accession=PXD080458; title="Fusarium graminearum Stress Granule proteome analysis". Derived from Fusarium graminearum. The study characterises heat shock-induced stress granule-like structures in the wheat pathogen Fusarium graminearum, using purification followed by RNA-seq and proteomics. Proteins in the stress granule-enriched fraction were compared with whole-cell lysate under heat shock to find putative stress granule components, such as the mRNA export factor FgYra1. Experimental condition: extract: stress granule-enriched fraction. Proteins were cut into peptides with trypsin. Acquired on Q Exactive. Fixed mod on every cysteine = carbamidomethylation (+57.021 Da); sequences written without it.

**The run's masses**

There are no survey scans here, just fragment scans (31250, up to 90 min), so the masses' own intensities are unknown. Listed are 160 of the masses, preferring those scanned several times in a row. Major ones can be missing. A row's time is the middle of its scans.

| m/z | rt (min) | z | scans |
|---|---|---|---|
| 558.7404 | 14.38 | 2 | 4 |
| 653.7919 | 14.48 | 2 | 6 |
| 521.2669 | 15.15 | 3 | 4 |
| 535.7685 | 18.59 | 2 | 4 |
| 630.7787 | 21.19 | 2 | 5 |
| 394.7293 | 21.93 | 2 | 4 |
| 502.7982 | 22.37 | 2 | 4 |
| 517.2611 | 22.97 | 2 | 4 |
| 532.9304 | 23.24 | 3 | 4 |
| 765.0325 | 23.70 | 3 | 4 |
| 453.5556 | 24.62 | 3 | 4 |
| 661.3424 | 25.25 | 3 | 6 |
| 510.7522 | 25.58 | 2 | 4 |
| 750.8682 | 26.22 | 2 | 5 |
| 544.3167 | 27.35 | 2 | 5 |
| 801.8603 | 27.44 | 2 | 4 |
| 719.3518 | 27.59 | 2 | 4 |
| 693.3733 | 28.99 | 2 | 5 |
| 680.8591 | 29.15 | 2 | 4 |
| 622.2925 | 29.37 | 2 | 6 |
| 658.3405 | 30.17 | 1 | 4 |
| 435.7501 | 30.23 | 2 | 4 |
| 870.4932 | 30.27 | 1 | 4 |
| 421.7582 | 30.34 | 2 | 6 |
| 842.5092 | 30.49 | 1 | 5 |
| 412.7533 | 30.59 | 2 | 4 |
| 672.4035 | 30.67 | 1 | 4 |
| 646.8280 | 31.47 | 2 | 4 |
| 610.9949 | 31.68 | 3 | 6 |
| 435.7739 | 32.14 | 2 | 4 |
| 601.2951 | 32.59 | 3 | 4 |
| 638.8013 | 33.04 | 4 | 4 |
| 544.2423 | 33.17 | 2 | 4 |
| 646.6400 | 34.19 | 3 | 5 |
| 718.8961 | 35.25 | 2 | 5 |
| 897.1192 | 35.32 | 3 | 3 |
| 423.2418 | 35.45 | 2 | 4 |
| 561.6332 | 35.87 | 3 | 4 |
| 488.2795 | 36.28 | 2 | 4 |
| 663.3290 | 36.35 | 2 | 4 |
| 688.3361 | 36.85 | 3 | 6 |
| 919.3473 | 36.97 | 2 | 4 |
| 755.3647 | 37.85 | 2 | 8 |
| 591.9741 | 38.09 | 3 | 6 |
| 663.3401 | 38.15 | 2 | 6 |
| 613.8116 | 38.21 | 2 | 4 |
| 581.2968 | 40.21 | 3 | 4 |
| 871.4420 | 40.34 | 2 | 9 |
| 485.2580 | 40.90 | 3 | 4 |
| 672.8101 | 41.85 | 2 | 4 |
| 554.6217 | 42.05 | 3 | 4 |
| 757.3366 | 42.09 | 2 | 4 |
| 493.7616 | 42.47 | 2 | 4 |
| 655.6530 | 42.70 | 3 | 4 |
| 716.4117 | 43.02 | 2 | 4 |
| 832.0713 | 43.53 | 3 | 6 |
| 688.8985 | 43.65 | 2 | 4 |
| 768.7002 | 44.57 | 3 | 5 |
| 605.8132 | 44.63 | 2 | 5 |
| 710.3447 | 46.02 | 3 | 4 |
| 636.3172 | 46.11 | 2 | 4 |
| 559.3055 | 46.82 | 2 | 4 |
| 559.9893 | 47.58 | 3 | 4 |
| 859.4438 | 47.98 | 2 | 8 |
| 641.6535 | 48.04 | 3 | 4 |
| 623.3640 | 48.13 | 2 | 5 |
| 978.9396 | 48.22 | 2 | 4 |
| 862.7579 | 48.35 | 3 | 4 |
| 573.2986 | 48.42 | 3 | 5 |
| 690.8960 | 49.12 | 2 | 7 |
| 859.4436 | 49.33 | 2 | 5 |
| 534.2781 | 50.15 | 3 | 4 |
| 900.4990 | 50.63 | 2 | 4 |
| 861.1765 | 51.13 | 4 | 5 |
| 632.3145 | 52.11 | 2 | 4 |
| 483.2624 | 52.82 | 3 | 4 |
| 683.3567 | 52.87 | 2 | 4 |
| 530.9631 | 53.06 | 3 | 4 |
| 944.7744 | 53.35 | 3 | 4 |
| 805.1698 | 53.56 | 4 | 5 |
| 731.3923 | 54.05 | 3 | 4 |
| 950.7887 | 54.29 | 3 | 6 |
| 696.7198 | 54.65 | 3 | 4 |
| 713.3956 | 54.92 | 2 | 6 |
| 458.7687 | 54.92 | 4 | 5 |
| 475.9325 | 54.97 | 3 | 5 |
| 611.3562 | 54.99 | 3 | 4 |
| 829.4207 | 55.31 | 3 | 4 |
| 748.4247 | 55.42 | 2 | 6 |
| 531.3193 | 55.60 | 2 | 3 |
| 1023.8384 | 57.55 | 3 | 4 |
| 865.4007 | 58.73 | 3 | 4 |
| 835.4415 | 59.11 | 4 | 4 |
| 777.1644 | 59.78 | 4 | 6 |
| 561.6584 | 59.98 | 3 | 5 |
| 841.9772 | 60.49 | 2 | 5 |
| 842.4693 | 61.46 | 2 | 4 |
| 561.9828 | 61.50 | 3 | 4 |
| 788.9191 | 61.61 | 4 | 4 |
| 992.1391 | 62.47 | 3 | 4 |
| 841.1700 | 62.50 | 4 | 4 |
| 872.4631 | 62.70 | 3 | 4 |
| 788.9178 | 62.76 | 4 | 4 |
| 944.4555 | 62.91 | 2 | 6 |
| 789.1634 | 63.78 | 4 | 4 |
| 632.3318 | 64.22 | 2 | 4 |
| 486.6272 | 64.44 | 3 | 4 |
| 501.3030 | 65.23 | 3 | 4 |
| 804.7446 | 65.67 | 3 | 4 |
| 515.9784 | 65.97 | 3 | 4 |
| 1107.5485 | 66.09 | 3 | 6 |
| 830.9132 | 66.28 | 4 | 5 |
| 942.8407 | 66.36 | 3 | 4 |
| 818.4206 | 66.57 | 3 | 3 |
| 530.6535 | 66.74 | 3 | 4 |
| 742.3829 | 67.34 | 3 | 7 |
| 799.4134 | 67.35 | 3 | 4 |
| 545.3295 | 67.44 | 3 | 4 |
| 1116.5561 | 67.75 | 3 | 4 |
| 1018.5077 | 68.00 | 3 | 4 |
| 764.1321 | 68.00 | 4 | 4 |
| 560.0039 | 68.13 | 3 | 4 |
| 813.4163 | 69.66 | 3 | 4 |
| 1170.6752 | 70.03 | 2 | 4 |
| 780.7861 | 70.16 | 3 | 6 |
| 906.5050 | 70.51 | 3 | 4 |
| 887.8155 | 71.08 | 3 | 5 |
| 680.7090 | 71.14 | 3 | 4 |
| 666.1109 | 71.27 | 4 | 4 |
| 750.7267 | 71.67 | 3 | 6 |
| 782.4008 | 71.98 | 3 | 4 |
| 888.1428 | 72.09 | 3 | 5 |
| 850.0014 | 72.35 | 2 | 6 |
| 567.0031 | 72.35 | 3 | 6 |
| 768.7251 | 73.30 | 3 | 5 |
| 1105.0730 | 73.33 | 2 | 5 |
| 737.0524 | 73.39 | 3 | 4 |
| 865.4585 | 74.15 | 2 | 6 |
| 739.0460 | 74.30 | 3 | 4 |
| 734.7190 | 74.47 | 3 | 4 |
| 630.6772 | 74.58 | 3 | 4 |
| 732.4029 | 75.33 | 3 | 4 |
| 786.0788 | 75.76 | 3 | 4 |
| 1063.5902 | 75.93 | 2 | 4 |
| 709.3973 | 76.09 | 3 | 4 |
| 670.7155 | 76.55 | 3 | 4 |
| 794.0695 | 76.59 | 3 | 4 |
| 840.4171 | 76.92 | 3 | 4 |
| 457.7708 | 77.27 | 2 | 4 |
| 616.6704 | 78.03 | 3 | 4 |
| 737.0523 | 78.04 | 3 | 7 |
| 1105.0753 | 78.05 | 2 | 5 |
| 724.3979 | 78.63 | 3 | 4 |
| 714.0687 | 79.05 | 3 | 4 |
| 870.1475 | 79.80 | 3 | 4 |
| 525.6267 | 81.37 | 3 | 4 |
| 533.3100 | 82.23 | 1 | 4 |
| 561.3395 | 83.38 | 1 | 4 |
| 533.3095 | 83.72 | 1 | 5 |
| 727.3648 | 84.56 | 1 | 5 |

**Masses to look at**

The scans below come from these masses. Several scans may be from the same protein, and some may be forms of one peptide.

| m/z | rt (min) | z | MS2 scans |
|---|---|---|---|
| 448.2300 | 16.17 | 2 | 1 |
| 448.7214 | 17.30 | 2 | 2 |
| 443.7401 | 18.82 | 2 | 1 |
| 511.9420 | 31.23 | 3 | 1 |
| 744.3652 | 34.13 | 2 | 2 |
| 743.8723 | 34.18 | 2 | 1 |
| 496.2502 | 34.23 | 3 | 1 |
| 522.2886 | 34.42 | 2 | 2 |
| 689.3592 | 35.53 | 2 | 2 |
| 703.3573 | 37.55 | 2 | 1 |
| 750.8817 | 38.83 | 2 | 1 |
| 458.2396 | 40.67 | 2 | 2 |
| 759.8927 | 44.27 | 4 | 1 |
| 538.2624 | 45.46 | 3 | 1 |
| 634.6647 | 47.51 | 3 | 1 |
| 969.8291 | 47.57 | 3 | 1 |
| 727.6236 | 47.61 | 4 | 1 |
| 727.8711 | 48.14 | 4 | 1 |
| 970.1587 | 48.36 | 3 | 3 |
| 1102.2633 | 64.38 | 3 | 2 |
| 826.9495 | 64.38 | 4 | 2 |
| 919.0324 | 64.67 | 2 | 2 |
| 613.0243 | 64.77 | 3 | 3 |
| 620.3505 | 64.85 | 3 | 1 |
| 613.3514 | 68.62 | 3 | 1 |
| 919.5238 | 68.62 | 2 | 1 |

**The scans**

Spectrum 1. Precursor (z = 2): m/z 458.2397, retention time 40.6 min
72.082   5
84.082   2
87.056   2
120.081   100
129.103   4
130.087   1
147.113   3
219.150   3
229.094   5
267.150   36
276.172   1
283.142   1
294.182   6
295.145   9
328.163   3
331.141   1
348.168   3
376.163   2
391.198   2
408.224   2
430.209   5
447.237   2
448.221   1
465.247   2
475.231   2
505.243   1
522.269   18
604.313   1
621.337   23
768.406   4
Candidates:
* FFVGGNFK [99%]
Peak labels: 72.082: imm(V); 84.082: imm(K-NH3); 87.056: imm(N); 120.081: imm(F); 129.103: y(1)-H2O; 130.087: y(1)-NH3; 147.113: y(1); 229.094: int(GGN); 267.150: a(2); 276.172: y(2)-H2O; 294.182: y(2); 295.145: b(2); 328.163: int(VGGN); 376.163: int(GGNF); 391.198: y(3)-NH3; 408.224: y(3); 447.237: y(4)-H2O; 448.221: y(4)-NH3; 465.247: y(4); 505.243: y(5)-NH3; 522.269: y(5); 604.313: y(6)-NH3; 621.337: y(6); 768.406: y(7)

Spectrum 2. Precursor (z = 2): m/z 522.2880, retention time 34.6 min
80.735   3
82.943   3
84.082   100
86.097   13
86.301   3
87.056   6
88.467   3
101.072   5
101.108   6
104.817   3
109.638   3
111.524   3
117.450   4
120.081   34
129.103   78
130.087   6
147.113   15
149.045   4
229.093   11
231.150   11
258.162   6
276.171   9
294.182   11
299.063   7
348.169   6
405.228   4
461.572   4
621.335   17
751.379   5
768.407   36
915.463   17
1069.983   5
Compared with scan 1, this peptide measures about 128.10 Da heavier. The peaks in common include that scan's y(1), y(2), y(6) and y(7).
Candidates:
* KFFVGGNFK [99%]
Peak labels: 84.082: imm(K-NH3); 87.056: imm(N); 101.108: a(1); 120.081: imm(F); 129.103: y(1)-H2O; 130.087: y(1)-NH3; 147.113: y(1); 229.093: int(GGN); 258.162: b(2)-H2O; 276.171: b(2); 294.182: y(2); 405.228: b(3)-H2O; 621.335: y(6); 751.379: y(7)-NH3; 768.407: y(7); 915.463: y(8)

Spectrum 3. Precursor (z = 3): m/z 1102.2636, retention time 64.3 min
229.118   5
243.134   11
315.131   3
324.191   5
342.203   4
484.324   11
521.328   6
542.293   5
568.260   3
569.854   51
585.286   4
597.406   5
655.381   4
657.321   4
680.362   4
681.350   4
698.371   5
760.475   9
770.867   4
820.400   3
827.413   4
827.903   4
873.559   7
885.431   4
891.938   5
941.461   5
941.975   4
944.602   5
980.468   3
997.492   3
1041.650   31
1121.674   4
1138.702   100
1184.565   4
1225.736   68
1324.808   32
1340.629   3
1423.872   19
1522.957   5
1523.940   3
Candidates:
* EIVENLNNADLDKNAEVVVSPPALYLPLVR [99%]
Peak labels: 229.118: int(VE); 243.134: b(2); 315.131: int(NAE); 324.191: b(3)-H2O; 342.203: b(3); 484.324: y(4); 521.328: y(9)(2+); 568.260: b(5)-NH3; 569.854: y(10)(2+); 585.286: b(5); 597.406: y(5); 655.381: int(PPALYL); 680.362: b(6)-H2O; 681.350: b(6)-NH3; 698.371: b(6); 760.475: y(6); 827.413: b(15)(2+); 873.559: y(7); 891.938: b(16)(2+); 941.461: b(17)(2+); 944.602: y(8); 980.468: b(9)-NH3; 997.492: b(9); 1041.650: y(9); 1121.674: y(10)-NH3; 1138.702: y(10); 1225.736: y(11); 1324.808: y(12); 1340.629: b(12); 1423.872: y(13); 1522.957: y(14)

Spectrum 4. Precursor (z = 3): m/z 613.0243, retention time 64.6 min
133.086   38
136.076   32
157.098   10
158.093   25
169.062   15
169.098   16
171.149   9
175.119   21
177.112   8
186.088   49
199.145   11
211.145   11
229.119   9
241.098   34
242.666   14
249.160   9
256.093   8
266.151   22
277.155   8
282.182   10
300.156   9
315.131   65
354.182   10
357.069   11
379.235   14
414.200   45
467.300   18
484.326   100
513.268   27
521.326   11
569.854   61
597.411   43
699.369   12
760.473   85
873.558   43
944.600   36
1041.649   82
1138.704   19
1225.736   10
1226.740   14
Compared with scan 3, this peptide measures about 1467.72 Da lighter. Shared peaks include scan 3's y(6), y(7), y(8), y(9), y(9)(2+), y(10), y(10)(2+) and y(11).
Candidates:
* NAEVVVSPPALYLPLVR [99%]
Peak labels: 136.076: imm(Y); 158.093: a(2); 169.062: b(2)-NH3; 169.098: int(PA); 171.149: int(VV-CO); 175.119: y(1); 186.088: b(2); 199.145: int(VV); 211.145: int(LP); 229.119: int(EV); 242.666: y(4)(2+); 249.160: int(LY-CO); 266.151: int(PPA); 277.155: int(LY); 282.182: int(PAL); 300.156: int(AEV); 315.131: b(3); 379.235: int(PPAL); 414.200: b(4); 467.300: y(4)-NH3; 484.326: y(4); 513.268: b(5); 521.326: y(9)(2+); 569.854: y(10)(2+); 597.411: y(5); 699.369: b(7); 760.473: y(6); 873.558: y(7); 944.600: y(8); 1041.649: y(9); 1138.704: y(10); 1225.736: y(11); 1226.740: y(11)+i

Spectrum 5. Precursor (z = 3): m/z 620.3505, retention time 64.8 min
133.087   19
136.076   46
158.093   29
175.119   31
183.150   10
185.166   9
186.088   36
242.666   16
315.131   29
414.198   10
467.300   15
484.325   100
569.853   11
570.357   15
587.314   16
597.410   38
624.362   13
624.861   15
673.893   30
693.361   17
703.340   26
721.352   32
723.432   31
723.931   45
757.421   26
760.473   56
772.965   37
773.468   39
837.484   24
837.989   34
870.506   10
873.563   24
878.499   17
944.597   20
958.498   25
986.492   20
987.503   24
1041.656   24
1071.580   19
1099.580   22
Candidates: no reliable match

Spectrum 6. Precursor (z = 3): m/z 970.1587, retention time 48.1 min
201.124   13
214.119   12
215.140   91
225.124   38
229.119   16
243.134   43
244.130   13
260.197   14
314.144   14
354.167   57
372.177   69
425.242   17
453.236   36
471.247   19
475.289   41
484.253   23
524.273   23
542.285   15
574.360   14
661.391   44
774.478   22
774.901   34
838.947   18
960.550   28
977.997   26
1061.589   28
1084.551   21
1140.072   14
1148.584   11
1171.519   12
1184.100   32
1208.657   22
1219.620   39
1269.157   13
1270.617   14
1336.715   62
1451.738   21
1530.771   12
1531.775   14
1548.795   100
Candidates:
* EIEVAAQNVYDKPN[Deamidated]GAFTGEISVSQLK [98%]
Peak labels: 201.124: int(IS); 214.119: int(NV); 215.140: a(2); 225.124: b(2)-H2O; 229.119: int(EV); 243.134: b(2); 244.130: int(DK); 260.197: y(2); 354.167: b(3)-H2O; 372.177: b(3); 453.236: b(4)-H2O; 471.247: b(4); 475.289: y(4); 524.273: b(5)-H2O; 542.285: b(5); 574.360: y(5); 661.391: y(6); 774.478: y(7); 774.901: y(15)(2+); 838.947: y(16)(2+); 960.550: y(9); 977.997: y(18)(2+); 1061.589: y(10); 1084.551: y(20)(2+); 1140.072: y(21)-NH3(2+); 1148.584: y(21)(2+); 1184.100: y(22)(2+); 1208.657: y(11); 1219.620: y(23)(2+); 1269.157: y(24)(2+); 1336.715: y(13); 1451.738: y(14); 1530.771: y(15)-H2O; 1531.775: y(15)-NH3; 1548.795: y(15)

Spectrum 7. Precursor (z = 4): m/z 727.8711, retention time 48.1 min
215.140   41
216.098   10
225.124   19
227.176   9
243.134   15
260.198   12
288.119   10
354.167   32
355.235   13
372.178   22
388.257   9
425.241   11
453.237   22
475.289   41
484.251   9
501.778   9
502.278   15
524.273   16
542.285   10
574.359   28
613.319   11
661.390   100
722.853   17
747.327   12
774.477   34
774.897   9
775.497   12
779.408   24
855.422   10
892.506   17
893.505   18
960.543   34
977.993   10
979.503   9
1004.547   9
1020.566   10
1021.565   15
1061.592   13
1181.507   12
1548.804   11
The same neutral mass as scan 6, in a different charge state and at about the same time. Shared peaks include that scan's y(5), y(6), y(7), y(9), y(10), y(15), y(15)(2+) and y(18)(2+).
Candidates:
* EIEVAAQNVYDKPN[Deamidated]GAFTGEISVSQLK [90%]
Peak labels: 215.140: a(2); 216.098: int(SQ); 225.124: b(2)-H2O; 243.134: b(2); 260.198: y(2); 288.119: int(TGE); 354.167: b(3)-H2O; 372.178: b(3); 388.257: y(3); 453.237: b(4)-H2O; 475.289: y(4); 524.273: b(5)-H2O; 542.285: b(5); 574.359: y(5); 613.319: b(6); 661.390: y(6); 774.477: y(7); 774.897: y(15)(2+); 855.422: b(8); 960.543: y(9); 977.993: y(18)(2+); 1061.592: y(10); 1548.804: y(15)

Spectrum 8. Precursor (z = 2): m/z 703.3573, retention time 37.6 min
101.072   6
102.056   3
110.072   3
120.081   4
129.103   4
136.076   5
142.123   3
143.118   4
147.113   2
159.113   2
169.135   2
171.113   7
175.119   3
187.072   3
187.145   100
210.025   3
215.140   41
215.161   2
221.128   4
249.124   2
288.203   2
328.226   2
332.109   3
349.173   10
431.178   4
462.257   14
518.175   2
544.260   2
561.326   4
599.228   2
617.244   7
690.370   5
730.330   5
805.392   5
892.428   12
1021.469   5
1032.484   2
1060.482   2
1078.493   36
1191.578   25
Candidates:
* TIIGESDEVISS[Formyl]K [45%]
* TIIGESDEVIS[Formyl]SK [45%]
Same sequence; the site is what is uncertain.
Peak labels (top candidate): 102.056: imm(E); 129.103: y(1)-H2O; 143.118: int(IG-CO); 147.113: y(1); 171.113: int(IG); 187.072: int(GE); 187.145: a(2); 215.140: b(2); 328.226: b(3); 332.109: int(ESD); 349.173: y(3); 431.178: int(SDEV); 462.257: y(4); 561.326: y(5); 690.370: y(6); 805.392: y(7); 892.428: y(8); 1021.469: y(9); 1060.482: y(10)-H2O; 1078.493: y(10); 1191.578: y(11)

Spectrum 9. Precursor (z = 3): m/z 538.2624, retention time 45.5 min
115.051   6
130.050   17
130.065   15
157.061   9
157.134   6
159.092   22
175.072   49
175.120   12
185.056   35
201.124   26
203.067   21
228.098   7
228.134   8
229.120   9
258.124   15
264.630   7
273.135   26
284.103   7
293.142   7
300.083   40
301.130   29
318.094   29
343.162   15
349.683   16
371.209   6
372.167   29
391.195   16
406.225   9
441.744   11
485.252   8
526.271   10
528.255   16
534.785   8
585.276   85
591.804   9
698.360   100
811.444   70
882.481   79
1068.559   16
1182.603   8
Candidates:
* DSDINWAILGHSER [99%]
Peak labels: 159.092: imm(W); 175.072: a(2); 175.120: y(1); 185.056: b(2)-H2O; 201.124: int(DI-CO); 203.067: b(2); 228.134: int(IN); 229.120: int(DI); 258.124: int(WA); 264.630: y(4)(2+); 273.135: int(NW-CO); 293.142: y(5)(2+); 300.083: b(3)-H2O; 301.130: int(NW); 318.094: b(3); 343.162: int(DIN); 349.683: y(6)(2+); 371.209: int(WAI); 372.167: int(NWA); 391.195: y(3); 406.225: y(7)(2+); 441.744: y(8)(2+); 485.252: int(INWA); 526.271: y(9)-NH3(2+); 528.255: y(4); 534.785: y(9)(2+); 585.276: y(5); 591.804: y(10)(2+); 698.360: y(6); 811.444: y(7); 882.481: y(8); 1068.559: y(9); 1182.603: y(10)

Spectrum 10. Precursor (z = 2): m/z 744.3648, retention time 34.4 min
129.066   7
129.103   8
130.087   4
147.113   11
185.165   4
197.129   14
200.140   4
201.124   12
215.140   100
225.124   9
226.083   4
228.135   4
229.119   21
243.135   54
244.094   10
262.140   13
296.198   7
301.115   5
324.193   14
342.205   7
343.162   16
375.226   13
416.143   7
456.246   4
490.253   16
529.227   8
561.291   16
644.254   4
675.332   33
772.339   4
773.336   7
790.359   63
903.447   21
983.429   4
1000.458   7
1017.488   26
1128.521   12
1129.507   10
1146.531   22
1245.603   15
Candidates:
* EIVENLN[Deamidated]NADLDK [95%]
Peak labels: 129.103: y(1)-H2O; 130.087: y(1)-NH3; 147.113: y(1); 200.140: int(NL-CO); 201.124: int(VE-CO); 215.140: a(2); 225.124: b(2)-H2O; 226.083: int(EN-H2O); 228.135: int(NL); 229.119: int(VE); 243.135: b(2); 244.094: int(EN); 262.140: y(2); 301.115: int(N[Deamidated]NA); 324.193: b(3)-H2O; 342.205: b(3); 343.162: int(VEN); 375.226: y(3); 416.143: int(N[Deamidated]NAD); 456.246: int(IVEN); 490.253: y(4); 561.291: y(5); 675.332: y(6); 773.336: y(7)-NH3; 790.359: y(7); 903.447: y(8); 1000.458: y(9)-NH3; 1017.488: y(9); 1128.521: y(10)-H2O; 1129.507: y(10)-NH3; 1146.531: y(10); 1245.603: y(11)

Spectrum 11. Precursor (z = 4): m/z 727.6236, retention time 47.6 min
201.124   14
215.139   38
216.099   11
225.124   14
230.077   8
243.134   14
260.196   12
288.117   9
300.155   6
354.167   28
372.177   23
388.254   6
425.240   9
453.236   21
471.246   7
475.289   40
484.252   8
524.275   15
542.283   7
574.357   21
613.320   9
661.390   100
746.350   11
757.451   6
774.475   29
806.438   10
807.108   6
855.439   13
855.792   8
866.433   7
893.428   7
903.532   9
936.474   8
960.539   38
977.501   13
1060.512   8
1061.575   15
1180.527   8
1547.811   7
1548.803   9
Compared with scan 6, the neutral mass is about 0.99 Da lighter. Shared peaks include scan 6's b(4), b(5), y(2), y(4), y(5), y(6), y(7) and y(9). Shifted by that mass, divided by the ion's charge: that scan's y(15) to 1547.811, y(18)(2+) to 977.501.
Candidates:
* EIEVAAQNVYDKPNGAFTGEISVSQLK [99%]
Peak labels: 201.124: int(IS); 215.139: a(2); 216.099: int(SQ); 225.124: b(2)-H2O; 243.134: b(2); 260.196: y(2); 288.117: int(TGE); 300.155: int(EVA); 354.167: b(3)-H2O; 372.177: b(3); 388.254: y(3); 453.236: b(4)-H2O; 471.246: b(4); 475.289: y(4); 524.275: b(5)-H2O; 542.283: b(5); 574.357: y(5); 613.320: b(6); 661.390: y(6); 757.451: y(7)-NH3; 774.475: y(7); 936.474: b(9)-H2O; 960.539: y(9); 977.501: y(18)(2+); 1547.811: y(15); 1548.803: y(15)+i

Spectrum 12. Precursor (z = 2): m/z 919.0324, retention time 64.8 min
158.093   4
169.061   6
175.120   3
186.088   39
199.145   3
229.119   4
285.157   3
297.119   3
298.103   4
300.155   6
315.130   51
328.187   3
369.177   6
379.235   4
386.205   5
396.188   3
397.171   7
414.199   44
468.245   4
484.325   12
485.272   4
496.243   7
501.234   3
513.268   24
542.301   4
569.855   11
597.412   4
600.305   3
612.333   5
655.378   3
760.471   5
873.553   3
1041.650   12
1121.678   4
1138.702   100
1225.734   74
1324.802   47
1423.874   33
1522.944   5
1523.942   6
Same neutral mass as scan 4, at another charge and at about the same time. Shared peaks include that scan's y(4), y(5), y(6), y(7), y(9), y(10), y(10)(2+) and y(11).
Candidates:
* NAEVVVSPPALYLPLVR [99%]
Peak labels: 158.093: a(2); 169.061: b(2)-NH3; 175.120: y(1); 186.088: b(2); 199.145: int(VV); 229.119: int(EV); 297.119: b(3)-H2O; 298.103: b(3)-NH3; 300.155: int(AEV); 315.130: b(3); 328.187: int(EVV); 379.235: int(PPAL); 386.205: a(4); 396.188: b(4)-H2O; 397.171: b(4)-NH3; 414.199: b(4); 484.325: y(4); 485.272: a(5); 496.243: b(5)-NH3; 513.268: b(5); 542.301: int(PPALY); 569.855: y(10)(2+); 597.412: y(5); 612.333: b(6); 655.378: int(PPALYL); 760.471: y(6); 873.553: y(7); 1041.650: y(9); 1121.678: y(10)-NH3; 1138.702: y(10); 1225.734: y(11); 1324.802: y(12); 1423.874: y(13); 1522.944: y(14); 1523.942: y(14)+i

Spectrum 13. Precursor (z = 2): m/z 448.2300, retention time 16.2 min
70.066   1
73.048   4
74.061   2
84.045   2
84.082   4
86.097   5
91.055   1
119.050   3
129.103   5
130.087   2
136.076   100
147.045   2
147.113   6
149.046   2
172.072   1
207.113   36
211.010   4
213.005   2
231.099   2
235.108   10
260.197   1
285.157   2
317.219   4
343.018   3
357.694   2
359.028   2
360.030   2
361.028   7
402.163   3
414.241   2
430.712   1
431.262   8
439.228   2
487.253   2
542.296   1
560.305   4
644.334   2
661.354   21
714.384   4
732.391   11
Candidates:
* YATENGLK [99%]
Peak labels: 74.061: imm(T); 84.045: imm(E-H2O); 84.082: imm(K-NH3); 86.097: imm(L/I); 129.103: y(1)-H2O; 130.087: y(1)-NH3; 136.076: imm(Y); 147.113: y(1); 172.072: int(NG); 207.113: a(2); 231.099: int(TE); 235.108: b(2); 260.197: y(2); 285.157: int(NGL); 317.219: y(3); 357.694: y(7)-H2O(2+); 402.163: int(TENG); 414.241: y(4)-NH3; 431.262: y(4); 439.228: p-H2O(2+); 542.296: y(5)-H2O; 560.305: y(5); 661.354: y(6); 714.384: y(7)-H2O; 732.391: y(7)

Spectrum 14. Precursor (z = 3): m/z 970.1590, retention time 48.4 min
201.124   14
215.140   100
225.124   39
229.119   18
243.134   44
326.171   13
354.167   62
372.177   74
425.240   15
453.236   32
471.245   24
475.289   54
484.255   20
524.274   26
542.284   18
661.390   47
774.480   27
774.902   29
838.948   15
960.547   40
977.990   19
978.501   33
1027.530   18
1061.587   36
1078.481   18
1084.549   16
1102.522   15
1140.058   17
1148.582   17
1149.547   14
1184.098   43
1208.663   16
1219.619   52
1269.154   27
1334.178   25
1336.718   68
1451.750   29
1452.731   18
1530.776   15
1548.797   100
Same neutral mass as scan 7, at another charge and at about the same time. The peaks in common include that scan's y(4), y(6), y(7), y(9), y(10), y(15), y(15)(2+) and y(18)(2+).
Candidates:
* EIEVAAQNVYDKPN[Deamidated]GAFTGEISVSQLK [99%]
Peak labels: 201.124: int(IS); 215.140: a(2); 225.124: b(2)-H2O; 229.119: int(EV); 243.134: b(2); 354.167: b(3)-H2O; 372.177: b(3); 453.236: b(4)-H2O; 471.245: b(4); 475.289: y(4); 524.274: b(5)-H2O; 542.284: b(5); 661.390: y(6); 774.480: y(7); 774.902: y(15)(2+); 838.948: y(16)(2+); 960.547: y(9); 977.990: y(18)(2+); 1027.530: y(19)(2+); 1061.587: y(10); 1084.549: y(20)(2+); 1140.058: y(21)-NH3(2+); 1148.582: y(21)(2+); 1184.098: y(22)(2+); 1208.663: y(11); 1219.619: y(23)(2+); 1269.154: y(24)(2+); 1336.718: y(13); 1451.750: y(14); 1530.776: y(15)-H2O; 1548.797: y(15)

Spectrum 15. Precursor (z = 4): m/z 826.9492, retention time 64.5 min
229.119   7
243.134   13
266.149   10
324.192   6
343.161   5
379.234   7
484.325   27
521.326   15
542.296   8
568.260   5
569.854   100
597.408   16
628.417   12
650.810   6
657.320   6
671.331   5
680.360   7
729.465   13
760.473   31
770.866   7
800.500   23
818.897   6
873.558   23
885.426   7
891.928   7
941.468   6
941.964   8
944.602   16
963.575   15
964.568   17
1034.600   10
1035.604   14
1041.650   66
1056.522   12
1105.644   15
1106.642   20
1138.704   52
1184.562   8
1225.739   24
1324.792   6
The same neutral mass as scan 3, at another charge and at about the same time. The peaks in common include that scan's y(7), y(8), y(9), y(9)(2+), y(10), y(10)(2+), y(11) and y(12).
Candidates:
* EIVENLNNADLDKNAEVVVSPPALYLPLVR [90%]
Peak labels: 229.119: int(VE); 243.134: b(2); 266.149: int(PPA); 324.192: b(3)-H2O; 343.161: int(VEN); 379.234: int(PPAL); 484.325: y(4); 521.326: y(9)(2+); 542.296: int(PPALY); 568.260: b(5)-NH3; 569.854: y(10)(2+); 597.408: y(5); 680.360: b(6)-H2O; 760.473: y(6); 818.897: b(15)-NH3(2+); 873.558: y(7); 891.928: b(16)(2+); 941.468: b(17)(2+); 941.964: b(17)(2+)+i; 944.602: y(8); 1041.650: y(9); 1138.704: y(10); 1225.739: y(11); 1324.792: y(12)

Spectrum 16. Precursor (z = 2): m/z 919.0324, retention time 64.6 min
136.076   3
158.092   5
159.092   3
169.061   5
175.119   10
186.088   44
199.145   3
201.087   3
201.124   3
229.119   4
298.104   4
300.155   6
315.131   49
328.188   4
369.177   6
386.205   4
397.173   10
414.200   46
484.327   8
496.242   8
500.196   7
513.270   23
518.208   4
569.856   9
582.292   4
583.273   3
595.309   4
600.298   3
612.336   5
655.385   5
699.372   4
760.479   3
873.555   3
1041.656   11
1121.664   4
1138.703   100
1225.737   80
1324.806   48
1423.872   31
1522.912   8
Same precursor as scan 12 and at about the same time. Recurring here: scan 12's y(6), y(7), y(9), y(10), y(10)(2+), y(11), y(12) and y(13).
Candidates:
* NAEVVVSPPALYLPLVR [99%]
Peak labels: 136.076: imm(Y); 158.092: a(2); 169.061: b(2)-NH3; 175.119: y(1); 186.088: b(2); 199.145: int(VV); 201.087: int(AE); 201.124: int(EV-CO); 229.119: int(EV); 298.104: b(3)-NH3; 300.155: int(AEV); 315.131: b(3); 328.188: int(EVV); 386.205: a(4); 397.173: b(4)-NH3; 414.200: b(4); 484.327: y(4); 496.242: b(5)-NH3; 513.270: b(5); 569.856: y(10)(2+); 595.309: b(6)-NH3; 612.336: b(6); 655.385: int(PPALYL); 699.372: b(7); 760.479: y(6); 873.555: y(7); 1041.656: y(9); 1121.664: y(10)-NH3; 1138.703: y(10); 1225.737: y(11); 1324.806: y(12); 1423.872: y(13)

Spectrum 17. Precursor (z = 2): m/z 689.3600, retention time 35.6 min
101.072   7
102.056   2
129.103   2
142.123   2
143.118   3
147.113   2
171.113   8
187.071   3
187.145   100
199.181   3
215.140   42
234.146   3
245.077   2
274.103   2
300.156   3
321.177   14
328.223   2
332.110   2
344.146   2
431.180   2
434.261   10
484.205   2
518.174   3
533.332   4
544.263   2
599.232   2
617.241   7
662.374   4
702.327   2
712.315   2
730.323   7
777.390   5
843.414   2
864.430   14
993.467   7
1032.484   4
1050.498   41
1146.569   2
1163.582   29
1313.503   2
Candidates:
* TIIGESDEVISSK [99%]
Peak labels: 102.056: imm(E); 129.103: y(1)-H2O; 143.118: int(IG-CO); 147.113: y(1); 171.113: int(IG); 187.071: int(GE); 187.145: a(2); 215.140: b(2); 234.146: y(2); 245.077: int(DE); 274.103: int(GES); 300.156: int(IGE); 321.177: y(3); 328.223: b(3); 332.110: int(ESD); 344.146: int(DEV); 431.180: int(SDEV); 434.261: y(4); 533.332: y(5); 662.374: y(6); 777.390: y(7); 864.430: y(8); 993.467: y(9); 1032.484: y(10)-H2O; 1050.498: y(10); 1146.569: y(11)-NH3; 1163.582: y(11)

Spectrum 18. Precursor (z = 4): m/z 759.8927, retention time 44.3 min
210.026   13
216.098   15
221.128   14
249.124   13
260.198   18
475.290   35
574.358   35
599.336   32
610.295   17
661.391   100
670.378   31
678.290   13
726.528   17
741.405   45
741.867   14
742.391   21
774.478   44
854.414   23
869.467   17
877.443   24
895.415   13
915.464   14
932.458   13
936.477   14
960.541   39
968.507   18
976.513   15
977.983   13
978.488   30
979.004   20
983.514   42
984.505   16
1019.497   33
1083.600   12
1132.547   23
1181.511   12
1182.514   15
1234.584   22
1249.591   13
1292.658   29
Against scan 7, this peptide measures about 128.09 Da heavier. Recurring here: that scan's y(2), y(4), y(5), y(6), y(7), y(9) and y(18)(2+). Shifted by that mass: scan 7's b(5) to 670.378 (b(6) here), b(6) to 741.405 (b(7) here), b(8) to 983.514 (b(9) here).
Candidates:
* KEIEVAAQNVYDKPN[Deamidated]GAFTGEISVSQLK [85%]
Peak labels: 216.098: int(SQ); 221.128: int(FT-CO); 249.124: int(FT); 260.198: y(2); 475.290: y(4); 574.358: y(5); 599.336: b(5); 661.391: y(6); 670.378: b(6); 741.405: b(7); 774.478: y(7); 869.467: b(8); 960.541: y(9); 977.983: y(18)(2+); 978.488: y(18)(2+)+i; 983.514: b(9)

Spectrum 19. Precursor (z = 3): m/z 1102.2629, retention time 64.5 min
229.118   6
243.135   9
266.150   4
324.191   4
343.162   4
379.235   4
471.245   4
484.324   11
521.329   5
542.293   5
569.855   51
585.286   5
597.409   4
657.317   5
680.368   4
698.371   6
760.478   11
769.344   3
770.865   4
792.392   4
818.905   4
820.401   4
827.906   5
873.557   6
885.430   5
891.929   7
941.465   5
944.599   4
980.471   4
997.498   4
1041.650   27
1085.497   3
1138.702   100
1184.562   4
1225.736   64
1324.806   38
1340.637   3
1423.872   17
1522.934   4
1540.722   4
Same neutral mass as scan 15, in a different charge state and at about the same time. Shared peaks include that scan's y(7), y(8), y(9), y(9)(2+), y(10), y(10)(2+), y(11) and y(12).
Candidates:
* EIVENLNNADLDKNAEVVVSPPALYLPLVR [99%]
Peak labels: 229.118: int(VE); 243.135: b(2); 266.150: int(PPA); 324.191: b(3)-H2O; 343.162: int(VEN); 379.235: int(PPAL); 471.245: b(4); 484.324: y(4); 521.329: y(9)(2+); 569.855: y(10)(2+); 585.286: b(5); 597.409: y(5); 680.368: b(6)-H2O; 698.371: b(6); 760.478: y(6); 818.905: b(15)-NH3(2+); 873.557: y(7); 891.929: b(16)(2+); 941.465: b(17)(2+); 944.599: y(8); 980.471: b(9)-NH3; 997.498: b(9); 1041.650: y(9); 1138.702: y(10); 1225.736: y(11); 1324.806: y(12); 1340.637: b(12); 1423.872: y(13); 1522.934: y(14)

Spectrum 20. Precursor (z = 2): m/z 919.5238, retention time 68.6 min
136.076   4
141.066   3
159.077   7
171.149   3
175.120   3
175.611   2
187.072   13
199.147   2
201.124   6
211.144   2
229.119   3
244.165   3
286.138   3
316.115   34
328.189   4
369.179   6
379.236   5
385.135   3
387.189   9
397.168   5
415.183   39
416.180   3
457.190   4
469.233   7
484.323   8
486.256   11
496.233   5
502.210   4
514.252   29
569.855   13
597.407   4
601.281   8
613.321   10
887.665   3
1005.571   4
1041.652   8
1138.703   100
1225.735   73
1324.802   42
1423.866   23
Compared with scan 4, this peptide measures about 0.98 Da heavier. Recurring here: scan 4's y(1), y(4), y(5), y(9), y(10), y(10)(2+) and y(11). Moved by the same mass: that scan's b(2) to 187.072, b(3) to 316.115, b(4) to 415.183, b(5) to 514.252.
Candidates:
* N[Deamidated]AEVVVSPPALYLPLVR [98%]
Peak labels: 136.076: imm(Y); 159.077: a(2); 171.149: int(VV-CO); 175.120: y(1); 187.072: b(2); 199.147: int(VV); 201.124: int(EV-CO); 211.144: int(LP); 229.119: int(EV); 316.115: b(3); 328.189: int(EVV); 379.236: int(PPAL); 387.189: a(4); 397.168: b(4)-H2O; 415.183: b(4); 484.323: y(4); 486.256: a(5); 514.252: b(5); 569.855: y(10)(2+); 597.407: y(5); 613.321: b(6); 1041.652: y(9); 1138.703: y(10); 1225.735: y(11); 1324.802: y(12); 1423.866: y(13)

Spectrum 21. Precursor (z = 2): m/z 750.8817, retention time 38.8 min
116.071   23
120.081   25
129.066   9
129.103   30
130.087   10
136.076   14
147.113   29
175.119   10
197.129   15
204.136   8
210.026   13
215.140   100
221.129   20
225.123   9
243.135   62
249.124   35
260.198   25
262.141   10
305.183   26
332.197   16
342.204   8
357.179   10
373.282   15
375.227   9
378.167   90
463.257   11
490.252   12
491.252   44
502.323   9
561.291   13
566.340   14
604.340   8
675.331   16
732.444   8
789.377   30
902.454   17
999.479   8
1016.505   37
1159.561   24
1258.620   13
Compared with scan 10, this peptide measures about 13.03 Da heavier. Shared peaks include scan 10's b(2), b(3), y(1), y(2), y(3), y(4), y(5) and y(6). Shifted by that mass: that scan's y(10) to 1159.561.
Candidates:
* EIVE[Methyl]NLNNADLDK [90%]
Peak labels: 129.103: y(1)-H2O; 130.087: y(1)-NH3; 147.113: y(1); 215.140: a(2); 225.123: b(2)-H2O; 243.135: b(2); 262.141: y(2); 342.204: b(3); 357.179: int(VE[Methyl]N); 375.227: y(3); 490.252: y(4); 561.291: y(5); 675.331: y(6); 789.377: y(7); 902.454: y(8); 999.479: y(9)-NH3; 1016.505: y(9); 1159.561: y(10)

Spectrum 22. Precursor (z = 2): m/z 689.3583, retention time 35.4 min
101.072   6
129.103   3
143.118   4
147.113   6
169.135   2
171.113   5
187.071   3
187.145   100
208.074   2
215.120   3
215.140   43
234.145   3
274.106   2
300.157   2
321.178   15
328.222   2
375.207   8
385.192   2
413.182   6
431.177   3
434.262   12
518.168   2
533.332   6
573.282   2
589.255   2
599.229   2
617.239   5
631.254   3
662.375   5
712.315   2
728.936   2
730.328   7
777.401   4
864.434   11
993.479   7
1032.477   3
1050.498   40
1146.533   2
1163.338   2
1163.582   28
The same precursor as scan 17 and at about the same time. The peaks in common include that scan's y(4), y(5), y(6), y(7), y(8), y(9), y(10) and y(11).
Candidates:
* TIIGESDEVISSK [99%]
Peak labels: 129.103: y(1)-H2O; 143.118: int(IG-CO); 147.113: y(1); 171.113: int(IG); 187.071: int(GE); 187.145: a(2); 215.140: b(2); 234.145: y(2); 274.106: int(GES); 300.157: int(IGE); 321.178: y(3); 328.222: b(3); 431.177: int(SDEV); 434.262: y(4); 533.332: y(5); 662.375: y(6); 777.401: y(7); 864.434: y(8); 993.479: y(9); 1032.477: y(10)-H2O; 1050.498: y(10); 1163.582: y(11)

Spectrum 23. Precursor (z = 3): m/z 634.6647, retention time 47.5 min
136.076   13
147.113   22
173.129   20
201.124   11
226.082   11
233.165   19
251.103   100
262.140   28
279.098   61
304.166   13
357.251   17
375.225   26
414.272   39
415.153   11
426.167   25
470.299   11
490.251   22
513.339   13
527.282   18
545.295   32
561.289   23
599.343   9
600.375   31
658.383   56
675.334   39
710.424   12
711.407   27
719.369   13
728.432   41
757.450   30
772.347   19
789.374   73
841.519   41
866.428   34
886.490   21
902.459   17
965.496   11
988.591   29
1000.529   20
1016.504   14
Compared with scan 21, this peptide measures about 401.22 Da heavier. Shared peaks include that scan's y(2), y(3), y(4), y(5), y(6), y(7), y(8) and y(9).
Candidates:
* SSIKEIVENLNNADLDK [99%]
Peak labels: 147.113: y(1); 173.129: int(SI-CO); 201.124: int(SI); 262.140: y(2); 375.225: y(3); 470.299: int(KEIV); 490.251: y(4); 527.282: b(5)-H2O; 545.295: b(5); 561.289: y(5); 658.383: b(6); 675.334: y(6); 757.450: b(7); 772.347: y(7)-NH3; 789.374: y(7); 886.490: b(8); 902.459: y(8); 1000.529: b(9); 1016.504: y(9)

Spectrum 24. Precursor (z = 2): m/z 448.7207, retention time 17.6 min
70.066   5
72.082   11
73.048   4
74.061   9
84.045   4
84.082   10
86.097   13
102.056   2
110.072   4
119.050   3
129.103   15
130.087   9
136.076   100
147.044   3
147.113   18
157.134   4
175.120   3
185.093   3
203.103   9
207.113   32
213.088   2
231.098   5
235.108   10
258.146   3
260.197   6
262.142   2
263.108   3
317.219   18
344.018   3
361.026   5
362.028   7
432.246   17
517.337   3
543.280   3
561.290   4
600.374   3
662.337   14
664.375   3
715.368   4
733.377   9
Relative to scan 13, the neutral mass is about 0.98 Da heavier. Recurring here: that scan's b(2), y(1), y(2) and y(3). Moved by the same mass: that scan's y(4) to 432.246, y(5) to 561.290, y(6) to 662.337, y(7) to 733.377.
Candidates:
* YATEN[Deamidated]GLK [99%]
Peak labels: 74.061: imm(T); 84.045: imm(E-H2O); 84.082: imm(K-NH3); 86.097: imm(L/I); 102.056: imm(E); 129.103: y(1)-H2O; 130.087: y(1)-NH3; 136.076: imm(Y); 147.113: y(1); 203.103: int(TE-CO); 207.113: a(2); 213.088: int(TE-H2O); 231.098: int(TE); 235.108: b(2); 260.197: y(2); 317.219: y(3); 432.246: y(4); 543.280: y(5)-H2O; 561.290: y(5); 662.337: y(6); 715.368: y(7)-H2O; 733.377: y(7)

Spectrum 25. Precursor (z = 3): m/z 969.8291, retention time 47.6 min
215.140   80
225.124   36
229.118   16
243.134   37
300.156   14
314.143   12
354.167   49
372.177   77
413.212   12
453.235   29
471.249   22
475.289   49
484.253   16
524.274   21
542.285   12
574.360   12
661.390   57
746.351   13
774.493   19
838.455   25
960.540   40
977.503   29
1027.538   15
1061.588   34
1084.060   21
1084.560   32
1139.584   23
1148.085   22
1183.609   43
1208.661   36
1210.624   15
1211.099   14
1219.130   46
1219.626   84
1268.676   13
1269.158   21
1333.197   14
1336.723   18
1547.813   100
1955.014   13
The same neutral mass as scan 11, at another charge and at about the same time. The peaks in common include that scan's b(4), b(5), y(4), y(5), y(6), y(9), y(15) and y(18)(2+).
Candidates:
* EIEVAAQNVYDKPNGAFTGEISVSQLK [99%]
Peak labels: 215.140: a(2); 225.124: b(2)-H2O; 229.118: int(EV); 243.134: b(2); 300.156: int(EVA); 354.167: b(3)-H2O; 372.177: b(3); 453.235: b(4)-H2O; 471.249: b(4); 475.289: y(4); 524.274: b(5)-H2O; 542.285: b(5); 574.360: y(5); 661.390: y(6); 838.455: y(16)(2+); 960.540: y(9); 977.503: y(18)(2+); 1061.588: y(10); 1084.060: y(20)(2+); 1084.560: y(20)(2+)+i; 1139.584: y(21)-NH3(2+); 1148.085: y(21)(2+); 1183.609: y(22)(2+); 1208.661: y(11); 1210.624: y(23)-NH3(2+); 1219.130: y(23)(2+); 1219.626: y(23)(2+)+i; 1268.676: y(24)(2+); 1333.197: y(25)(2+); 1336.723: y(13); 1547.813: y(15)

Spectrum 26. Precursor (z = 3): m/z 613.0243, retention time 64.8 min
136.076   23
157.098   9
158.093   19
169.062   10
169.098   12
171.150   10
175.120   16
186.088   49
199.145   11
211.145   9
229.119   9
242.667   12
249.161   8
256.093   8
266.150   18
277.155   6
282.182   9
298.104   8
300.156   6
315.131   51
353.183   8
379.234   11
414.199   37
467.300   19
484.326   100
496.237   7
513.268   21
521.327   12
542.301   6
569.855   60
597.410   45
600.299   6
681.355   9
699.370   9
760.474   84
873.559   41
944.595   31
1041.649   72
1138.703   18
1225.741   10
Same precursor as scan 4 and at about the same time. Recurring here: that scan's y(6), y(7), y(8), y(9), y(9)(2+), y(10), y(10)(2+) and y(11).
Candidates:
* NAEVVVSPPALYLPLVR [99%]
Peak labels: 136.076: imm(Y); 158.093: a(2); 169.062: b(2)-NH3; 169.098: int(PA); 171.150: int(VV-CO); 175.120: y(1); 186.088: b(2); 199.145: int(VV); 211.145: int(LP); 229.119: int(EV); 242.667: y(4)(2+); 249.161: int(LY-CO); 266.150: int(PPA); 277.155: int(LY); 282.182: int(PAL); 298.104: b(3)-NH3; 300.156: int(AEV); 315.131: b(3); 353.183: int(SPPA); 379.234: int(PPAL); 414.199: b(4); 467.300: y(4)-NH3; 484.326: y(4); 496.237: b(5)-NH3; 513.268: b(5); 521.327: y(9)(2+); 542.301: int(PPALY); 569.855: y(10)(2+); 597.410: y(5); 681.355: b(7)-H2O; 699.370: b(7); 760.474: y(6); 873.559: y(7); 944.595: y(8); 1041.649: y(9); 1138.703: y(10); 1225.741: y(11)

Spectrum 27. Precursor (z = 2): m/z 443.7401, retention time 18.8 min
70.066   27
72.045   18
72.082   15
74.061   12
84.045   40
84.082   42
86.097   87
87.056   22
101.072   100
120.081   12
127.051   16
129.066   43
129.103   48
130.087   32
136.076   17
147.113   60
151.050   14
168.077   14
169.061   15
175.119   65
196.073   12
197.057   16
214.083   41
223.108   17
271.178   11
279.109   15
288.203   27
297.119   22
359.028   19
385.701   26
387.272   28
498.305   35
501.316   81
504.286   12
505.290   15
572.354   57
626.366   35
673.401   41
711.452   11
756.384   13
Candidates: none found

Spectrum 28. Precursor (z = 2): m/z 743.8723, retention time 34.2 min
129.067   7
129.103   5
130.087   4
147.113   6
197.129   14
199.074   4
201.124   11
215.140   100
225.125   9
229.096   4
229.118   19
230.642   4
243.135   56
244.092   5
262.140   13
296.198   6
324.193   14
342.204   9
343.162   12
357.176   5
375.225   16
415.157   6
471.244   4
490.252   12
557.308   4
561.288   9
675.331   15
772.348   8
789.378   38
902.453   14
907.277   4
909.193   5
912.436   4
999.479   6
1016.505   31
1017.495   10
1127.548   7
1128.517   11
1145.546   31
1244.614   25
Compared with scan 10, this peptide measures about 0.98 Da lighter. Recurring here: that scan's b(2), b(3), y(1), y(2), y(3), y(4), y(5) and y(6). Moved by the same mass: scan 10's y(7) to 789.378, y(8) to 902.453, y(9) to 1016.505, y(10) to 1145.546, y(11) to 1244.614.
Candidates:
* EIVENLNNADLDK [99%]
Peak labels: 129.103: y(1)-H2O; 130.087: y(1)-NH3; 147.113: y(1); 201.124: int(VE-CO); 215.140: a(2); 225.125: b(2)-H2O; 229.118: int(VE); 243.135: b(2); 244.092: int(EN); 262.140: y(2); 324.193: b(3)-H2O; 342.204: b(3); 343.162: int(VEN); 357.176: int(ENL); 375.225: y(3); 415.157: int(NNAD); 471.244: b(4); 490.252: y(4); 561.288: y(5); 675.331: y(6); 772.348: y(7)-NH3; 789.378: y(7); 902.453: y(8); 999.479: y(9)-NH3; 1016.505: y(9); 1128.517: y(10)-NH3; 1145.546: y(10); 1244.614: y(11)

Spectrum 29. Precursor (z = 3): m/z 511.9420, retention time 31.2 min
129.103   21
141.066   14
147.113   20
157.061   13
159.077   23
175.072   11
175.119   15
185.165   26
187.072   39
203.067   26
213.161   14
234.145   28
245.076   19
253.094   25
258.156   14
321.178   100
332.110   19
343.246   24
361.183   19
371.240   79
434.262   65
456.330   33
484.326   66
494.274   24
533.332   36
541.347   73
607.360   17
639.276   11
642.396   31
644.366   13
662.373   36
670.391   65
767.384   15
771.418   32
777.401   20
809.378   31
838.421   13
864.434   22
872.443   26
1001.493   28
Against scan 17, this peptide measures about 156.10 Da heavier. Recurring here: scan 17's y(1), y(2), y(3), y(4), y(5), y(6), y(7) and y(8). Moved by the same mass: that scan's b(2) to 371.240 (b(3) here), b(3) to 484.326 (b(4) here).
Candidates:
* RTIIGESDEVISSK [99%]
Peak labels: 129.103: y(1)-H2O; 147.113: y(1); 157.061: int(SS-H2O); 175.072: int(SS); 185.165: int(VI-CO); 203.067: int(SD); 213.161: int(VI); 234.145: y(2); 245.076: int(DE); 258.156: b(2); 321.178: y(3); 332.110: int(ESD); 343.246: a(3); 371.240: b(3); 434.262: y(4); 456.330: a(4); 484.326: b(4); 533.332: y(5); 541.347: b(5); 642.396: a(6); 644.366: y(6)-H2O; 662.373: y(6); 670.391: b(6); 777.401: y(7); 864.434: y(8); 872.443: b(8); 1001.493: b(9)
Probable second peptide in the scan: GEACITFAR (2+, m/z 512.75): 175.119: y(1); 187.072: b(2); 494.274: y(4); 607.360: y(5); 767.384: y(6); 838.421: y(7)

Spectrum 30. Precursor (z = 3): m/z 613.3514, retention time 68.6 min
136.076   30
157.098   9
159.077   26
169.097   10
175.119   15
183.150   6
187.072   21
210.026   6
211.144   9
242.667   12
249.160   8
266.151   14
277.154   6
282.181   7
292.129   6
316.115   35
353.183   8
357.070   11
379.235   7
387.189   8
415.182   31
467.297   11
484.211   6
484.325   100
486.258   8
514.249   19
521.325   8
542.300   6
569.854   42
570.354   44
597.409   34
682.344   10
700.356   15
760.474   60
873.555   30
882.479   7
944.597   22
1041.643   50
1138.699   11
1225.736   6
The same neutral mass as scan 20, at another charge and at about the same time. Shared peaks include that scan's b(5), y(1), y(4), y(5), y(9), y(10), y(10)(2+) and y(11).
Candidates:
* N[Deamidated]AEVVVSPPALYLPLVR [95%]
Peak labels: 136.076: imm(Y); 159.077: a(2); 169.097: int(PA); 175.119: y(1); 183.150: int(LP-CO); 187.072: b(2); 211.144: int(LP); 242.667: y(4)(2+); 249.160: int(LY-CO); 266.151: int(PPA); 277.154: int(LY); 282.181: int(PAL); 316.115: b(3); 353.183: int(SPPA); 379.235: int(PPAL); 387.189: a(4); 415.182: b(4); 467.297: y(4)-NH3; 484.325: y(4); 486.258: a(5); 514.249: b(5); 521.325: y(9)(2+); 542.300: int(PPALY); 569.854: y(10)(2+); 570.354: y(10)(2+)+i; 597.409: y(5); 682.344: b(7)-H2O; 700.356: b(7); 760.474: y(6); 873.555: y(7); 944.597: y(8); 1041.643: y(9); 1138.699: y(10); 1225.736: y(11)

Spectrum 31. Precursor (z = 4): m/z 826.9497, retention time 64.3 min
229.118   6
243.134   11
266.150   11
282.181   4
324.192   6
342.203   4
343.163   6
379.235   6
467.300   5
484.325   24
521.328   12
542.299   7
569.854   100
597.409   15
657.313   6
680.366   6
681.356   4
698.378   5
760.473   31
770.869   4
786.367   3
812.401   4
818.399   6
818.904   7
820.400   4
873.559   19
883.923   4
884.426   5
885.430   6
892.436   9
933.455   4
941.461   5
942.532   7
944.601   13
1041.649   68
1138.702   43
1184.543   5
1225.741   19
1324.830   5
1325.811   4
The same neutral mass as scan 3, in a different charge state and at about the same time. The peaks in common include that scan's y(6), y(7), y(8), y(9), y(9)(2+), y(10), y(10)(2+) and y(11).
Candidates:
* EIVENLNNADLDKNAEVVVSPPALYLPLVR [90%]
Peak labels: 229.118: int(VE); 243.134: b(2); 266.150: int(PPA); 282.181: int(PAL); 324.192: b(3)-H2O; 342.203: b(3); 343.163: int(VEN); 379.235: int(PPAL); 467.300: y(4)-NH3; 484.325: y(4); 521.328: y(9)(2+); 542.299: int(PPALY); 569.854: y(10)(2+); 597.409: y(5); 680.366: b(6)-H2O; 698.378: b(6); 760.473: y(6); 818.399: b(15)-H2O(2+); 818.904: b(15)-NH3(2+); 873.559: y(7); 941.461: b(17)(2+); 944.601: y(8); 1041.649: y(9); 1138.702: y(10); 1225.741: y(11)

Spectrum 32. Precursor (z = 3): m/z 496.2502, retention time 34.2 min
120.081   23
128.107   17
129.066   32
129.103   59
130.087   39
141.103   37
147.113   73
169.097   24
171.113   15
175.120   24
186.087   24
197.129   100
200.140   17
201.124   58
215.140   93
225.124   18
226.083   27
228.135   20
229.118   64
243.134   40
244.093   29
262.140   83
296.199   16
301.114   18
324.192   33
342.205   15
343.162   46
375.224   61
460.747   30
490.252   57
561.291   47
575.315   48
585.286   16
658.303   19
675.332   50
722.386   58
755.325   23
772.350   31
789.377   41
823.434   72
The same neutral mass as scan 28, at another charge and at about the same time. Shared peaks include scan 28's b(3), y(1), y(2), y(3), y(4), y(5), y(6) and y(7).
Candidates:
* EIVENLNNADLDK [99%]
Peak labels: 129.103: y(1)-H2O; 130.087: y(1)-NH3; 147.113: y(1); 186.087: int(NA); 200.140: int(NL-CO); 201.124: int(VE-CO); 215.140: a(2); 225.124: b(2)-H2O; 226.083: int(EN-H2O); 228.135: int(NL); 229.118: int(VE); 243.134: b(2); 244.093: int(EN); 262.140: y(2); 301.114: int(NAD); 324.192: b(3)-H2O; 342.205: b(3); 343.162: int(VEN); 375.224: y(3); 490.252: y(4); 561.291: y(5); 585.286: b(5); 658.303: y(6)-NH3; 675.332: y(6); 772.350: y(7)-NH3; 789.377: y(7)

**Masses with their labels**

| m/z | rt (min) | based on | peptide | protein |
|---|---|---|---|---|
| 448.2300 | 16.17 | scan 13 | YATENGLK | Triosephosphate isomerase (A0A2H3G528) |
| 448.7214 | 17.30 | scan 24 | YATEN[Deamidated]GLK | Triosephosphate isomerase (A0A2H3G528) |
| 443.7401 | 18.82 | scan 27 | unlabelled | - |
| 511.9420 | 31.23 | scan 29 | RTIIGESDEVISSK | Triosephosphate isomerase (A0A2H3G528) |
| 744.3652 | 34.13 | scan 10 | EIVENLN[Deamidated]NADLDK | Triosephosphate isomerase (A0A2H3G528) |
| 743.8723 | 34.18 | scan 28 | EIVENLNNADLDK | Triosephosphate isomerase (A0A2H3G528) |
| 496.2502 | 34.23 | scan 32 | EIVENLNNADLDK | Triosephosphate isomerase (A0A2H3G528) |
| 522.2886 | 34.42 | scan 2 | KFFVGGNFK | Triosephosphate isomerase (A0A2H3G528) |
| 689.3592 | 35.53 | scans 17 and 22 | TIIGESDEVISSK | Triosephosphate isomerase (A0A2H3G528) |
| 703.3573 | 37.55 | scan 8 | TIIGESDEVISS[Formyl]K (site uncertain) | Triosephosphate isomerase (A0A2H3G528) |
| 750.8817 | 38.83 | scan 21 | EIVE[Methyl]NLNNADLDK | Triosephosphate isomerase (A0A2H3G528) |
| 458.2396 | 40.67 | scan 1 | FFVGGNFK | Triosephosphate isomerase (A0A2H3G528) |
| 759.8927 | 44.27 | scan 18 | KEIEVAAQNVYDKPN[Deamidated]GAFTGEISVSQLK | Triosephosphate isomerase (A0A2H3G528) |
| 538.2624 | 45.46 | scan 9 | DSDINWAILGHSER | Triosephosphate isomerase (A0A2H3G528) |
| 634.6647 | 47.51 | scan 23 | SSIKEIVENLNNADLDK | Triosephosphate isomerase (A0A2H3G528) |
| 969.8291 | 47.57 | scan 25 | EIEVAAQNVYDKPNGAFTGEISVSQLK | Triosephosphate isomerase (A0A2H3G528) |
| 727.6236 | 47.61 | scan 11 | EIEVAAQNVYDKPNGAFTGEISVSQLK | Triosephosphate isomerase (A0A2H3G528) |
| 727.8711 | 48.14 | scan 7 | EIEVAAQNVYDKPN[Deamidated]GAFTGEISVSQLK | Triosephosphate isomerase (A0A2H3G528) |
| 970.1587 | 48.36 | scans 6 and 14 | EIEVAAQNVYDKPN[Deamidated]GAFTGEISVSQLK | Triosephosphate isomerase (A0A2H3G528) |
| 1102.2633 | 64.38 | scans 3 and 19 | EIVENLNNADLDKNAEVVVSPPALYLPLVR | Triosephosphate isomerase (A0A2H3G528) |
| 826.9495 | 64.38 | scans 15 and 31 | EIVENLNNADLDKNAEVVVSPPALYLPLVR | Triosephosphate isomerase (A0A2H3G528) |
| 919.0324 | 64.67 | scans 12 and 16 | NAEVVVSPPALYLPLVR | Triosephosphate isomerase (A0A2H3G528) |
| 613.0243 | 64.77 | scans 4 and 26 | NAEVVVSPPALYLPLVR | Triosephosphate isomerase (A0A2H3G528) |
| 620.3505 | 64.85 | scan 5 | unlabelled | - |
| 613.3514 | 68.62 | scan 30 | N[Deamidated]AEVVVSPPALYLPLVR | Triosephosphate isomerase (A0A2H3G528) |
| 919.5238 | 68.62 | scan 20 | N[Deamidated]AEVVVSPPALYLPLVR | Triosephosphate isomerase (A0A2H3G528) |

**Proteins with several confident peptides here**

- Scans 1, 2, 3, 4, 6, 7, 8, 9, 10, 11, 12, 13, 14, 15, 16, 17, 18, 19, 20, 21, 22, 23, 24, 25, 26, 28, 29, 30, 31 and 32: 12 peptides of Triosephosphate isomerase (FUG_LOCUS103904, A0A2H3G528, Gibberella zeae). These scans cover residues 4-12, 18-51, 56-111 and 114-121 of its 247 residues.